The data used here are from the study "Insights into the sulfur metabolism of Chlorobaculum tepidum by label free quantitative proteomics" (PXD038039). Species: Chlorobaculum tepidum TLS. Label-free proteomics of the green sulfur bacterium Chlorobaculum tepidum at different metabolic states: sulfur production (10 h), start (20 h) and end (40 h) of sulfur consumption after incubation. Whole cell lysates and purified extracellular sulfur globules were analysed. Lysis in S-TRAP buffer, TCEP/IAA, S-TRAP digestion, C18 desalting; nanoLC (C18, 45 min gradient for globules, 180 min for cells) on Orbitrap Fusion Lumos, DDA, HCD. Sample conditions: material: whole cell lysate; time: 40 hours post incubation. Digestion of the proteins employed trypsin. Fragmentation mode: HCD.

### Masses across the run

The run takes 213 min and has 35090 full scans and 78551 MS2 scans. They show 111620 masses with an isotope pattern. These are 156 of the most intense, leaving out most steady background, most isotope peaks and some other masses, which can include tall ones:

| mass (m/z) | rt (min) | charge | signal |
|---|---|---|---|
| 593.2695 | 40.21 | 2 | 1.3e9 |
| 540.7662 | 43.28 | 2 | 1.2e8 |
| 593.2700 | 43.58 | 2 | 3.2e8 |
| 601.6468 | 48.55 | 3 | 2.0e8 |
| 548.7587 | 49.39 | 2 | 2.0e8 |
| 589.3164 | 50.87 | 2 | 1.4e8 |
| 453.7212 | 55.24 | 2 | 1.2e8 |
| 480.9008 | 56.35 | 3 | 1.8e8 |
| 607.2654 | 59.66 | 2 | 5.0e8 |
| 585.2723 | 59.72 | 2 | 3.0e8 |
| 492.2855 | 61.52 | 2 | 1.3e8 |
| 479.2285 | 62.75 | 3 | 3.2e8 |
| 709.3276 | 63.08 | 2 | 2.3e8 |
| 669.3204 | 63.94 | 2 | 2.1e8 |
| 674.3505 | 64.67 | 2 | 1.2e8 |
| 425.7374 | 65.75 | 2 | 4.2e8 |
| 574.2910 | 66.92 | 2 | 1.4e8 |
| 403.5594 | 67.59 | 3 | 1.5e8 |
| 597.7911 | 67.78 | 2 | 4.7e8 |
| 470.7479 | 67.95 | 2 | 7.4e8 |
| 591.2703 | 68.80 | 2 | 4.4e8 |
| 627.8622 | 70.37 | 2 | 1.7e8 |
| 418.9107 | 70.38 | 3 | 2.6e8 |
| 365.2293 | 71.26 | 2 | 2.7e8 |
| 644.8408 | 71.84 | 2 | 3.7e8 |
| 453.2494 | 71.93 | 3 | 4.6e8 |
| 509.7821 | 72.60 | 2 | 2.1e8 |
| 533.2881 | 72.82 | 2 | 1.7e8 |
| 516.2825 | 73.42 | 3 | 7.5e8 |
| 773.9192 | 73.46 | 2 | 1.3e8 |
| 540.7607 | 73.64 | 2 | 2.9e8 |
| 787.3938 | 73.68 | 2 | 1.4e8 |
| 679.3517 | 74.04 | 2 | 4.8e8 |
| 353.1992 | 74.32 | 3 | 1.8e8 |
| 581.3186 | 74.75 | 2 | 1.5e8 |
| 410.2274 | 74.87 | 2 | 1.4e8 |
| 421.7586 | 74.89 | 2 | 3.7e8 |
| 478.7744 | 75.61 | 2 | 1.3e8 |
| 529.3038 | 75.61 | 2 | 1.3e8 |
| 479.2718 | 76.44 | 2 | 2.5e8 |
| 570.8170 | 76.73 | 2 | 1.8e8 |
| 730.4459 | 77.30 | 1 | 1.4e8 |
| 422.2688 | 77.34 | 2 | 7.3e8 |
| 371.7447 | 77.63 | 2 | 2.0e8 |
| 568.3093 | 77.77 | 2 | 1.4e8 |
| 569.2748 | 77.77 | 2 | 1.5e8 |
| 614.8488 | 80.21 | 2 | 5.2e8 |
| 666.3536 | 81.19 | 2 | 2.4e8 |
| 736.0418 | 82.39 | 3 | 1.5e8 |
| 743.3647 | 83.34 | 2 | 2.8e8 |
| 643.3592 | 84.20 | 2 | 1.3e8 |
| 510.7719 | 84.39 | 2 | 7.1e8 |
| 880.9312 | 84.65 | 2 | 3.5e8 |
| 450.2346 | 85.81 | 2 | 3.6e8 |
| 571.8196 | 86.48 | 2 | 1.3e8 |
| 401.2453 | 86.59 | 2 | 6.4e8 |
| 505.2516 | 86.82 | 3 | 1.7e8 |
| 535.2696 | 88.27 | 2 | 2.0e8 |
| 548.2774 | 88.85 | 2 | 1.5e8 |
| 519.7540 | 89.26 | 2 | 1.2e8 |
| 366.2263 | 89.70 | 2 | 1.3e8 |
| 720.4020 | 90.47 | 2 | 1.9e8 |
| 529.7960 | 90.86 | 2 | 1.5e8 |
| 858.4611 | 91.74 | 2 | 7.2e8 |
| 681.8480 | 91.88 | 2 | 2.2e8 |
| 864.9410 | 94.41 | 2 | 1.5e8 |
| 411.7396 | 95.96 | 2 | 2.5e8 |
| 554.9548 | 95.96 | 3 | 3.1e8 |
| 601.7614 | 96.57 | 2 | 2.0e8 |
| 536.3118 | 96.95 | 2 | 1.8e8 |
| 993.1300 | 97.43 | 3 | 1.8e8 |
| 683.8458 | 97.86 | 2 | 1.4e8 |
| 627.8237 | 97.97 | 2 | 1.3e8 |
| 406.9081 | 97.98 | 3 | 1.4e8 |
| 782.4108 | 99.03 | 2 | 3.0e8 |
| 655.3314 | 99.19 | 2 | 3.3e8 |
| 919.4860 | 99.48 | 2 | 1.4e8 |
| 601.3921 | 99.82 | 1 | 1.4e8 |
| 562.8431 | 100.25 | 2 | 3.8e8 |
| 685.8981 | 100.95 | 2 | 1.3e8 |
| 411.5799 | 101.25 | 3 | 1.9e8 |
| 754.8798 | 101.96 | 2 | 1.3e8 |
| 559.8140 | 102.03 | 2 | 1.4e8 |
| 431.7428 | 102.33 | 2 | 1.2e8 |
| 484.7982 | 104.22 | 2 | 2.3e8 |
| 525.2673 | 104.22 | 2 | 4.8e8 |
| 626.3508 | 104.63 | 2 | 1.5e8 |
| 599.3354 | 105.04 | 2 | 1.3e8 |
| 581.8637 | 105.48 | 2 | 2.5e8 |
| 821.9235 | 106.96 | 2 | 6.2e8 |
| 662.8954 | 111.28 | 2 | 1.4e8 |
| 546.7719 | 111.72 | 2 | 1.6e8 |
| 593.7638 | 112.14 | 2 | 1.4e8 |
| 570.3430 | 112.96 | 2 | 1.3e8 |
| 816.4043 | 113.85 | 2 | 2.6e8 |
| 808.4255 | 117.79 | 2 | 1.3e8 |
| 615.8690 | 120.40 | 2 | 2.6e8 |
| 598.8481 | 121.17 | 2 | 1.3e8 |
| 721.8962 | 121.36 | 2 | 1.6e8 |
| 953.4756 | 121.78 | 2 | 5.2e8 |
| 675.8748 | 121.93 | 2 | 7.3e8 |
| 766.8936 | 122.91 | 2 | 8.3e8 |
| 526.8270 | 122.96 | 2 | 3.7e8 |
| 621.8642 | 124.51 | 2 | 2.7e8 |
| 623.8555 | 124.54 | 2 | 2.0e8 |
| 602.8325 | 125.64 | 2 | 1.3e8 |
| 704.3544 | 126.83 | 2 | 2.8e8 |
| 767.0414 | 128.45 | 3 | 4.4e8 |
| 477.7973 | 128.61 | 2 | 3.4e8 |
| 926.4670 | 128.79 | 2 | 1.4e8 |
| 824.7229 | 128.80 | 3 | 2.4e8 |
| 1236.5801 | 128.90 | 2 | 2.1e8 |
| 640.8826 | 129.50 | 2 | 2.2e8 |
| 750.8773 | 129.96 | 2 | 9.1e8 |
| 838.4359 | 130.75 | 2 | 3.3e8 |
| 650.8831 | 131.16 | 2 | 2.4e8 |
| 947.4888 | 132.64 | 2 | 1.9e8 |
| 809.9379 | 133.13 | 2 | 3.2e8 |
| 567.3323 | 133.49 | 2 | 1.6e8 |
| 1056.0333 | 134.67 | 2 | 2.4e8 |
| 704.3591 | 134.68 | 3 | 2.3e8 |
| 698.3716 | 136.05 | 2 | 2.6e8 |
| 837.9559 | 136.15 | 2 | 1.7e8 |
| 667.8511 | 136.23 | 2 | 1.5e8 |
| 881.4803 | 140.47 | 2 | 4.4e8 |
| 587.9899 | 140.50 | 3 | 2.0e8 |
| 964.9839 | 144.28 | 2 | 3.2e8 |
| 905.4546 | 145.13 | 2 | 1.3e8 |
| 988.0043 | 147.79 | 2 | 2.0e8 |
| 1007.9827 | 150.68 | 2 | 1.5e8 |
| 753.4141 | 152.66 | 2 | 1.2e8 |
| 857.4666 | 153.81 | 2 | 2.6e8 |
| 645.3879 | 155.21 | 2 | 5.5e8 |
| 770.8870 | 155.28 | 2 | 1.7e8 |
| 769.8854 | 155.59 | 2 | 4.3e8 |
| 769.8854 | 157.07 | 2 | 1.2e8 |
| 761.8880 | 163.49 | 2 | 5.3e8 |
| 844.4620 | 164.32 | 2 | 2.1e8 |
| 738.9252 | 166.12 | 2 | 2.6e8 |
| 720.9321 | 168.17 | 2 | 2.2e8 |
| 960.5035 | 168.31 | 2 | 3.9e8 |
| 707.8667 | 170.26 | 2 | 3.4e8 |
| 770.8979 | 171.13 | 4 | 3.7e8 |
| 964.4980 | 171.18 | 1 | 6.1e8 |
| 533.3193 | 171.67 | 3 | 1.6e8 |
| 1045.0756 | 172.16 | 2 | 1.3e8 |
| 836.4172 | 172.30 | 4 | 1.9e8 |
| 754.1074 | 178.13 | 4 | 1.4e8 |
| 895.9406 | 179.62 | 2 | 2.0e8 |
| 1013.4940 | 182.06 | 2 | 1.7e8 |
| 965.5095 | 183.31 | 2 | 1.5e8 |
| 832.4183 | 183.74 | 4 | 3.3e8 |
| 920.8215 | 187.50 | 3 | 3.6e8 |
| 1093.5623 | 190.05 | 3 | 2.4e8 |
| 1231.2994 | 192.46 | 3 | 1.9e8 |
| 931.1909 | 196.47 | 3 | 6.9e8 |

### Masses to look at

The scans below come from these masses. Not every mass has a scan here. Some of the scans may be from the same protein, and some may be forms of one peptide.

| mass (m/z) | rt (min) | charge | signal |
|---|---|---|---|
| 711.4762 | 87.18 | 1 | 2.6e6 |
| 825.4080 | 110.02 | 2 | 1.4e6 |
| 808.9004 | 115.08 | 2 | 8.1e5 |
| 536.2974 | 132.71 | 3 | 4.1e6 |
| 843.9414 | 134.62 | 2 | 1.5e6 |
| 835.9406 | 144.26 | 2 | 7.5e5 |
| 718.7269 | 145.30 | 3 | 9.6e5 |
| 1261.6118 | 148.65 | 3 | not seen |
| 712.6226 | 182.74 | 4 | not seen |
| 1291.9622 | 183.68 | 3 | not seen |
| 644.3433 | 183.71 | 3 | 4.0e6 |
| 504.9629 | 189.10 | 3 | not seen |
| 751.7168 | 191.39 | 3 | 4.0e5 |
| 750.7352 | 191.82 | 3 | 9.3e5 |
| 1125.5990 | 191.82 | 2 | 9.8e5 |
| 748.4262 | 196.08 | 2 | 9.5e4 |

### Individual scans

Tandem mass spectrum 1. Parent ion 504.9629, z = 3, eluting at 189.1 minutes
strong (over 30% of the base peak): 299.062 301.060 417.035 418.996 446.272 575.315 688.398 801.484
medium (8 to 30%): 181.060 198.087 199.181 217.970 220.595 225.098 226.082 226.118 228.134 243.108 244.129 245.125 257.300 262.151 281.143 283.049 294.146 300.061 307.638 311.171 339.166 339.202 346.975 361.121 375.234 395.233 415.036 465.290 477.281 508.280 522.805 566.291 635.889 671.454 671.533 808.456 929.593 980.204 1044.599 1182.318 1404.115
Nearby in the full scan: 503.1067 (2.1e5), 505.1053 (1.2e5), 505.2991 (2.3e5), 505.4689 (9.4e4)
Peak assignments:
| m/z | ion |
|---|---|
| 262.151 | y2 |
| 375.234 | y3 |
| 446.272 | y4 |
| 575.315 | y5 |
| 688.398 | y6 |
| 801.484 | y7 |
| 465.290 | y8(2+) |
| 1044.599 | y9 |
| 522.805 | y9(2+) |
| 635.889 | y11(2+) |
| 243.108 | b2 |
| 245.125 | y2-17 |
| 225.098 | b2-18 |
| 226.082 | b2-17 |
| 339.166 | b3-17 |
| 566.291 | b5-18 |
| 808.456 | b7-17 |
| 228.134 | internal NI |
| 244.129 | internal DK |
Likeliest peptide: QNILDKLLEAISR
Confidence: 99%
From: CobN protein, putative (CT0418, Q8KFA9)

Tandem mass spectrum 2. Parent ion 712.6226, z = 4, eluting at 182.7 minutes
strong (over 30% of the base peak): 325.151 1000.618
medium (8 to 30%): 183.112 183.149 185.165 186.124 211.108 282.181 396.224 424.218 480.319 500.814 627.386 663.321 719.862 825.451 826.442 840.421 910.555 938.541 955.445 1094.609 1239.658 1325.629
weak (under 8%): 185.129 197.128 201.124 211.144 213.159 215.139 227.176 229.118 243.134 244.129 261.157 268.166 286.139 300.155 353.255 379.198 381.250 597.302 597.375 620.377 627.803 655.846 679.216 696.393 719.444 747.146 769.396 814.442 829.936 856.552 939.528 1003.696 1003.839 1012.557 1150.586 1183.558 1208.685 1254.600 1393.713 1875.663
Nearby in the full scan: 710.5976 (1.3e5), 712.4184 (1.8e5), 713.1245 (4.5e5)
Peak assignments:
| m/z | ion |
|---|---|
| 597.302 | y5 |
| 840.421 | y7 |
| 955.445 | y8 |
| 1183.558 | y10 |
| 1254.600 | y11 |
| 627.803 | y11(2+) |
| 1325.629 | y12 |
| 663.321 | y12(2+) |
| 719.862 | y13(2+) |
| 769.396 | y14(2+) |
| 229.118 | b2 |
| 597.375 | b5 |
| 938.541 | b8 |
| 1239.658 | b10 |
| 655.846 | b11(2+) |
| 211.108 | b2-18 |
| 201.124 | a2 |
| 910.555 | a8 |
| 286.139 | internal DAV |
| 300.155 | internal ADL |
Likeliest peptide: LDVLRPMIWDAVLAADLDKDTGYTR
Confidence: 99%
From: CobN protein, putative (CT0418, Q8KFA9)

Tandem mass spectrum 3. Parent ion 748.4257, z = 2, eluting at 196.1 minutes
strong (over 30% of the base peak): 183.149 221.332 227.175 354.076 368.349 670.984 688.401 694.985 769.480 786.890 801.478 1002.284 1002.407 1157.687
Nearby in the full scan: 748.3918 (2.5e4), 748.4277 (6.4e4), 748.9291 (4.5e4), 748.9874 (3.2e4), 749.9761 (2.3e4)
Peak assignments:
| m/z | ion |
|---|---|
| 688.401 | y6 |
| 801.478 | y7 |
| 1157.687 | y10 |
Likeliest peptide: (pyro)-QNILDKLLEAISR
Confidence: 90%
From: CobN protein, putative (CT0418, Q8KFA9)

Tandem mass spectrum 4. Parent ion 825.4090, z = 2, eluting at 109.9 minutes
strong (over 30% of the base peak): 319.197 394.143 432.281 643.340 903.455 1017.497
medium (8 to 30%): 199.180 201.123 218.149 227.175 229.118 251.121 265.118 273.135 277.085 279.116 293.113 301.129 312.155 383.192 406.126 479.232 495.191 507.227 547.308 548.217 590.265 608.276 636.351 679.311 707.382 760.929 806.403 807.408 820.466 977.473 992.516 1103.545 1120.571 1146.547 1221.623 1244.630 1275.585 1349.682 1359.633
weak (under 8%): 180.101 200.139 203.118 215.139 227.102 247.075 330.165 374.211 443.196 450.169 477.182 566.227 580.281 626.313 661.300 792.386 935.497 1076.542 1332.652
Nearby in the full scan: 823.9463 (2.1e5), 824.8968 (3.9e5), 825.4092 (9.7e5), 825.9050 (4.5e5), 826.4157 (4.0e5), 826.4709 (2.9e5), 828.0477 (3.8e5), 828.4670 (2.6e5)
Peak assignments:
| m/z | ion |
|---|---|
| 636.351 | y5 |
| 707.382 | y6 |
| 820.466 | y7 |
| 935.497 | y8 |
| 992.516 | y9 |
| 1120.571 | y10 |
| 1221.623 | y11 |
| 1349.682 | y12 |
| 301.129 | b2 |
| 1103.545 | y10-17 |
| 1332.652 | y12-17 |
| 273.135 | a2 |
Likeliest peptide: NWQTQGDLAANYIR
Confidence: 99%
From: CobN protein, putative (CT0418, Q8KFA9)
Probable second peptide in the scan: ILM(ox)EENPYPELER [z=2] - b2 227.175, b3 374.211, y5 643.340, y6 806.403, y7 903.455, y8 1017.497, y9 1146.547, y10 1275.585

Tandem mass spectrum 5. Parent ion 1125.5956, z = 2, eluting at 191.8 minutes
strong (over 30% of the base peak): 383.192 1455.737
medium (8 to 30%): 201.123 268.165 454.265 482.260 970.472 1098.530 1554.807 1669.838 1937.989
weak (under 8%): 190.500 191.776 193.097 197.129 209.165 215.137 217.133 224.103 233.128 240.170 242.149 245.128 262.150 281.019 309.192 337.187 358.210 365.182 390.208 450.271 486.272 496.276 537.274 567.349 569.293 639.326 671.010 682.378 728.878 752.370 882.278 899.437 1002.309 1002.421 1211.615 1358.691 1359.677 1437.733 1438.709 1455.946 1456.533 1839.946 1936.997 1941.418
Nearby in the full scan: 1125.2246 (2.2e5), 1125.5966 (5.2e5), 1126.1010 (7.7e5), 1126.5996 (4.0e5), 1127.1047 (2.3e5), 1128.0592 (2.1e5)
Peak assignments:
| m/z | ion |
|---|---|
| 262.150 | y2 |
| 390.208 | y3 |
| 537.274 | y4 |
| 752.370 | y6 |
| 899.437 | y7 |
| 970.472 | y8 |
| 1098.530 | y9 |
| 1211.615 | y10 |
| 1358.691 | y11 |
| 1455.737 | y12 |
| 1554.807 | y13 |
| 1669.838 | y14 |
| 1839.946 | y16 |
| 1936.997 | y17 |
| 201.123 | b2 |
| 245.128 | y2-17 |
| 1437.733 | y12-18 |
| 1438.709 | y12-17 |
| 450.271 | b5-18 |
| 197.129 | internal VP |
| 242.149 | internal LQ |
| 268.165 | internal LPG |
| 358.210 | internal PFL |
| 383.192 | internal PGLD |
| 482.260 | internal PGLDV |
| 486.272 | internal PFLQ |
| 1937.989 | y17+i |
Likeliest peptide: SILPGLDVPFLQAFNTFQSR
Confidence: 99%
From: CobN protein, putative (CT0418, Q8KFA9)

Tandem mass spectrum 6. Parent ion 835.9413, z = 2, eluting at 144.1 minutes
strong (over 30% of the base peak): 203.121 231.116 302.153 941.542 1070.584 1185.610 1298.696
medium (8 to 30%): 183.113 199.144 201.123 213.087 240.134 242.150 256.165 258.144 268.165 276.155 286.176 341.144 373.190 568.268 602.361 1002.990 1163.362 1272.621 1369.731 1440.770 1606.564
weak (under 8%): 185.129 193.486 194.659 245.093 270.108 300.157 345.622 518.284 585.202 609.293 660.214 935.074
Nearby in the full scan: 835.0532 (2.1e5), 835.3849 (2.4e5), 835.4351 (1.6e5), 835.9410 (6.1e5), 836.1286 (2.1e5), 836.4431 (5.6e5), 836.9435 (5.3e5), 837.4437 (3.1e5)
Peak assignments:
| m/z | ion |
|---|---|
| 602.361 | y5 |
| 941.542 | y8 |
| 1070.584 | y9 |
| 1185.610 | y10 |
| 1298.696 | y11 |
| 1369.731 | y12 |
| 1440.770 | y13 |
| 231.116 | b2 |
| 302.153 | b3 |
| 373.190 | b4 |
| 203.121 | a2 |
| 185.129 | internal AL |
| 242.150 | internal VAA |
| 256.165 | internal AAL |
| 300.157 | internal ALD |
Likeliest peptide: MVAALDEPLESNLLR
Confidence: 99%
From: CobN protein, putative (CT0418, Q8KFA9)

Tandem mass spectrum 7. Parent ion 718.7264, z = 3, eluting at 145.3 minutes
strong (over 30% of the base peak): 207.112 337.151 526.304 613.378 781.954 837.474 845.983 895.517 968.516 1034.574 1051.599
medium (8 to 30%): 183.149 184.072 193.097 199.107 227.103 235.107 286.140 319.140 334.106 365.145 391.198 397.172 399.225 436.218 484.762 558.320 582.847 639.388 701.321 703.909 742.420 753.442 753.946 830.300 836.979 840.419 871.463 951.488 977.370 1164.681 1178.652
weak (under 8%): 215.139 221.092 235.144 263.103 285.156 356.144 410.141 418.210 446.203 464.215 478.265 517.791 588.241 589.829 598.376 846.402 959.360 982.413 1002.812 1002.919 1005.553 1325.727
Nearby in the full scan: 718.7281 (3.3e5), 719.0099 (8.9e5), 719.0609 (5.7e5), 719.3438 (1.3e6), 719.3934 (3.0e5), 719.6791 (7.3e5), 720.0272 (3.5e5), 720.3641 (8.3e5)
Peak assignments:
| m/z | ion |
|---|---|
| 598.376 | y5 |
| 1051.599 | y9 |
| 526.304 | y9(2+) |
| 1164.681 | y10 |
| 582.847 | y10(2+) |
| 639.388 | y11(2+) |
| 703.909 | y12(2+) |
| 753.442 | y13(2+) |
| 781.954 | y14(2+) |
| 845.983 | y15(2+) |
| 895.517 | y16(2+) |
| 1005.553 | y18(2+) |
| 365.145 | b4 |
| 464.215 | b5 |
| 1034.574 | y9-17 |
| 517.791 | y9-17(2+) |
| 836.979 | y15-18(2+) |
| 837.474 | y15-17(2+) |
| 184.072 | b3-18 |
| 446.203 | b5-18 |
| 337.151 | a4 |
| 436.218 | a5 |
| 193.097 | internal GY-28 |
| 221.092 | internal GY |
| 285.156 | internal VQG |
| 286.140 | internal GVE |
| 391.198 | internal YVQ |
| 399.225 | internal GVEI |
| 753.946 | y13(2+)+i |
Likeliest peptide: GSGYVQGVEIIPLNELGRPR
Confidence: 99%
From: CobN protein, putative (CT0418, Q8KFA9)
Probable second peptide in the scan: SFGEM(ox)FDFPLPEEPNVRK [z=3] - b2 235.107, y5 613.378, y6 742.420, b7 830.300, y7 871.463, y8 968.516, b8 977.370, y10 1178.652, y11 1325.727

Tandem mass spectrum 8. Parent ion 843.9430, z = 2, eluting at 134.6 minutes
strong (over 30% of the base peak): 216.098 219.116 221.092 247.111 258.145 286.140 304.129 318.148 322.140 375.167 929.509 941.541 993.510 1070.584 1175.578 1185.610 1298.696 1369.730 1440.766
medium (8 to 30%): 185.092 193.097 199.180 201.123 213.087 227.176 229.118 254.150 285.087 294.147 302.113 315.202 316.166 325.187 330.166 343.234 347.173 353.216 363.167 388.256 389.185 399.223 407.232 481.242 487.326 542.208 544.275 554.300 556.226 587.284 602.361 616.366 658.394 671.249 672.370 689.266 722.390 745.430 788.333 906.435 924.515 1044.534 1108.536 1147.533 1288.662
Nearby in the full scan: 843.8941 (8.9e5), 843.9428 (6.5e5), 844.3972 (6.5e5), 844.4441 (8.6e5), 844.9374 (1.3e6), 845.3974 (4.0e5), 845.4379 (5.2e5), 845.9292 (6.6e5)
Compared with scan 6, this peptide measures about 16.00 Da heavier. The peaks in common include that scan's y5, y8, y9, y10, y11, y12 and y13. Moved by the same mass: that scan's b3 to 318.148, b4 to 389.185.
Peak assignments:
| m/z | ion |
|---|---|
| 602.361 | y5 |
| 941.541 | y8 |
| 1070.584 | y9 |
| 1185.610 | y10 |
| 1298.696 | y11 |
| 1369.730 | y12 |
| 1440.766 | y13 |
| 247.111 | b2 |
| 318.148 | b3 |
| 389.185 | b4 |
| 924.515 | y8-17 |
| 254.150 | b3-64 |
| 325.187 | b4-64 |
| 219.116 | a2 |
| 330.166 | internal LES |
Likeliest peptide: M(ox)VAALDEPLESNLLR
Confidence: 99%
From: CobN protein, putative (CT0418, Q8KFA9)
Probable second peptide in the scan: GYTAWDPSSPAFLM(ox)K [z=2] - b2 221.092, y2 294.147, b3 322.140, y3 407.232, y4 554.300, y6 722.390, y9 993.510, y10 1108.536

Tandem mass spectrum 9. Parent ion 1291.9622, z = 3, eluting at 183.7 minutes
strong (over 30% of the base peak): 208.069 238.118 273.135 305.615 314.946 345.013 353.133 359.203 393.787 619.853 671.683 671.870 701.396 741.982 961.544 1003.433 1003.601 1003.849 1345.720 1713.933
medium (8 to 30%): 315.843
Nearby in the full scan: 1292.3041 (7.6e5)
Peak assignments:
| m/z | ion |
|---|---|
| 359.203 | y3 |
| 701.396 | y6 |
| 961.544 | y8 |
| 1345.720 | y12 |
| 1713.933 | y16 |
Likeliest peptide: N(deam)WGEM(ox)PGELFVHDEELLFPGTINGNVFITIQPSR
Confidence: 50%
Other possibilities: NWGEM(ox)PGELFVHDEELLFPGTINGNVFITIQPSR isolated at M+1 10%; none of these 40%
Deamidation and a 13C precursor both add about 1 Da.
From: CobN protein, putative (CT0418, Q8KFA9), if the peptide is right

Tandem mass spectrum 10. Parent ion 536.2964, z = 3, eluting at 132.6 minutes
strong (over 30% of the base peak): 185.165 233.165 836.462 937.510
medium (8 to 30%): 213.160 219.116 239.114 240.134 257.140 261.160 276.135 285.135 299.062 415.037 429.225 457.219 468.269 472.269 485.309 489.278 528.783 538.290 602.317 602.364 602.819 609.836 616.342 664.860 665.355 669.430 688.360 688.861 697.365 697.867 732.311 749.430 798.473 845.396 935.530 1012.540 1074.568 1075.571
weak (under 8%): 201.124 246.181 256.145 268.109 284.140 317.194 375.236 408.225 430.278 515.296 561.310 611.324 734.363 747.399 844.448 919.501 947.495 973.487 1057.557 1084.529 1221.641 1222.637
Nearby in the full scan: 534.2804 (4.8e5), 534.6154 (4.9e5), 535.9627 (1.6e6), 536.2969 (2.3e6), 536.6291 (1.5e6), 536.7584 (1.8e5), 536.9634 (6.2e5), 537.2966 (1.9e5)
Peak assignments:
| m/z | ion |
|---|---|
| 246.181 | y2 |
| 485.309 | y5 |
| 669.430 | y7 |
| 798.473 | y8 |
| 935.530 | y9 |
| 468.269 | y9(2+) |
| 561.310 | y10(2+) |
| 609.836 | y11(2+) |
| 747.399 | y13(2+) |
| 261.160 | b2 |
| 664.860 | y12-18(2+) |
| 665.355 | y12-17(2+) |
| 233.165 | a2 |
| 240.134 | internal PAA |
| 734.363 | internal PWHEAL |
Likeliest peptide: LFQPWHEALPAAVK
Confidence: 99%
From: CobN protein, putative (CT0418, Q8KFA9)
Probable second peptide in the scan: LVTAFHTSFLNTVR [z=3] - b2 213.160, y3 375.236, y4 489.278, y5 602.364, y6 749.430, y7 836.462, y8 937.510, y9 1074.568, y10 1221.641

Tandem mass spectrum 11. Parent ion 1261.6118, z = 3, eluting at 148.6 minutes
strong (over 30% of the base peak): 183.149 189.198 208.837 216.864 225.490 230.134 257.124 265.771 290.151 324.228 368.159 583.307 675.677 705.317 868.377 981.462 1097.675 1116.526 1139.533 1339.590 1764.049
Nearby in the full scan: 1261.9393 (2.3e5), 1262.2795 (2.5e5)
Peak assignments:
| m/z | ion |
|---|---|
| 290.151 | y2 |
| 705.317 | y7 |
| 868.377 | y8 |
| 981.462 | y9 |
| 1139.533 | y11 |
| 1116.526 | y21(2+) |
| 368.159 | b4-18 |
| 257.124 | internal QQ |
| 324.228 | internal PLI |
Likeliest peptide: EAGQATPLILISAGGGDDEAAELAQQHSALYGTEAGDR
Confidence: 60%
Other possibilities: none of these 40%
From: CobN protein, putative (CT0418, Q8KFA9), if the peptide is right

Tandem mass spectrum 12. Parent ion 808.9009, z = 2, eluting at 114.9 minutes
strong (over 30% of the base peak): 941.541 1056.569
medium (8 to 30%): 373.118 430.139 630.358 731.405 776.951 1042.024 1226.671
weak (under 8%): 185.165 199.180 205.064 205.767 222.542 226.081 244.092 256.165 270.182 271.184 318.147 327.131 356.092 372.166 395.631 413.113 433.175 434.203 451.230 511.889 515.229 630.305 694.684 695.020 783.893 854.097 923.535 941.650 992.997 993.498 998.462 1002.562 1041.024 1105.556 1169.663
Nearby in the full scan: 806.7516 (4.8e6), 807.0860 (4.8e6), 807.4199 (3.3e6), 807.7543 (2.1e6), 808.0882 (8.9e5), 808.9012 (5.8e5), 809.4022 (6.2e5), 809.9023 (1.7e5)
Peak assignments:
| m/z | ion |
|---|---|
| 630.358 | y6 |
| 731.405 | y7 |
| 941.541 | y9 |
| 1056.569 | y10 |
| 1169.663 | y11 |
| 1226.671 | y12 |
| 244.092 | b2 |
| 923.535 | y9-18 |
| 226.081 | b2-18 |
| 327.131 | b3-64 |
| 373.118 | b3-18 |
| 430.139 | b4-18 |
| 205.064 | internal M(ox)G |
| 318.147 | internal M(ox)GI |
| 433.175 | internal M(ox)GID |
Likeliest peptide: ENM(ox)GIDPLTGGEVLR
Confidence: 99%
From: CobN protein, putative (CT0418, Q8KFA9)

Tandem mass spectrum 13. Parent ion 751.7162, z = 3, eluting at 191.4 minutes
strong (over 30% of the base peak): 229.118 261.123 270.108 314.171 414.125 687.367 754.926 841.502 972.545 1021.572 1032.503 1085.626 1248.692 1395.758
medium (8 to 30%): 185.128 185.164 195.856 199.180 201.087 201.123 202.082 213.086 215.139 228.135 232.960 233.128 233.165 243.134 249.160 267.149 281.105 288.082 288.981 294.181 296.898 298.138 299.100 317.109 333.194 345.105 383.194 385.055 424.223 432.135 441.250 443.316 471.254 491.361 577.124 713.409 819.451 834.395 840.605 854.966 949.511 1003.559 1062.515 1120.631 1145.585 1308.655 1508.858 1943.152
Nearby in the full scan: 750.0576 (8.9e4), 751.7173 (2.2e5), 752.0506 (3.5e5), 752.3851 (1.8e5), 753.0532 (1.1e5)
Peak assignments:
| m/z | ion |
|---|---|
| 333.194 | y2 |
| 841.502 | y7 |
| 972.545 | y8 |
| 1085.626 | y9 |
| 1248.692 | y10 |
| 1395.758 | y11 |
| 1508.858 | y12 |
| 754.926 | y12(2+) |
| 819.451 | y13(2+) |
| 854.966 | y14(2+) |
| 202.082 | b3 |
| 317.109 | b4 |
| 432.135 | b5 |
| 299.100 | b4-18 |
| 414.125 | b5-18 |
| 288.082 | internal GDD |
| 314.171 | internal LAE |
| 345.105 | internal GGDD |
| 424.223 | internal IFY |
Likeliest peptide: SGGDDLAEIFYLMGVRPVWK
Confidence: 99%
From: CobN protein, putative (CT0418, Q8KFA9)

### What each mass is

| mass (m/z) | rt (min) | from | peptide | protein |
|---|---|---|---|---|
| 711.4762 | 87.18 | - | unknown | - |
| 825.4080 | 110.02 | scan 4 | NWQTQGDLAANYIR | CobN protein, putative (Q8KFA9) |
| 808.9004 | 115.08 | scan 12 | ENM(ox)GIDPLTGGEVLR | CobN protein, putative (Q8KFA9) |
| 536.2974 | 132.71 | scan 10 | LFQPWHEALPAAVK | CobN protein, putative (Q8KFA9) |
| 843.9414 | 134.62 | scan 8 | M(ox)VAALDEPLESNLLR | CobN protein, putative (Q8KFA9) |
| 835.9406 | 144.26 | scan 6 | MVAALDEPLESNLLR | CobN protein, putative (Q8KFA9) |
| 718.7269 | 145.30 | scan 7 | GSGYVQGVEIIPLNELGRPR | CobN protein, putative (Q8KFA9) |
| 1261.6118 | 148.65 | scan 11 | EAGQATPLILISAGGGDDEAAELAQQHSALYGTEAGDR (uncertain) | CobN protein, putative (Q8KFA9), if the peptide is right |
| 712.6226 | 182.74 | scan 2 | LDVLRPMIWDAVLAADLDKDTGYTR | CobN protein, putative (Q8KFA9) |
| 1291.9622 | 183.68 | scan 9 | N(deam)WGEM(ox)PGELFVHDEELLFPGTINGNVFITIQPSR (only a guess) | CobN protein, putative (Q8KFA9), if the peptide is right |
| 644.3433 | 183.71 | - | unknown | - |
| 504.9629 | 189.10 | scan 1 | QNILDKLLEAISR | CobN protein, putative (Q8KFA9) |
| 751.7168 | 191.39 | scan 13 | SGGDDLAEIFYLMGVRPVWK | CobN protein, putative (Q8KFA9) |
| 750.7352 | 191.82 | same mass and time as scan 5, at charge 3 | SILPGLDVPFLQAFNTFQSR | CobN protein, putative (Q8KFA9) |
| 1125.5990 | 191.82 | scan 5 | SILPGLDVPFLQAFNTFQSR | CobN protein, putative (Q8KFA9) |
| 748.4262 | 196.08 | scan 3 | (pyro)-QNILDKLLEAISR | CobN protein, putative (Q8KFA9) |

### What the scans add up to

- Scans 1, 2, 3, 4, 5, 6, 7, 8, 10, 12 and 13: 9 peptides of CobN protein, putative (CT0418, Q8KFA9). These scans cover residues 279-298, 335-349, 462-475, 646-670, 911-930, 932-951, 979-993, 1041-1054 and 1218-1230 of its 1259 residues. Scans 9 and 11 may belong here too.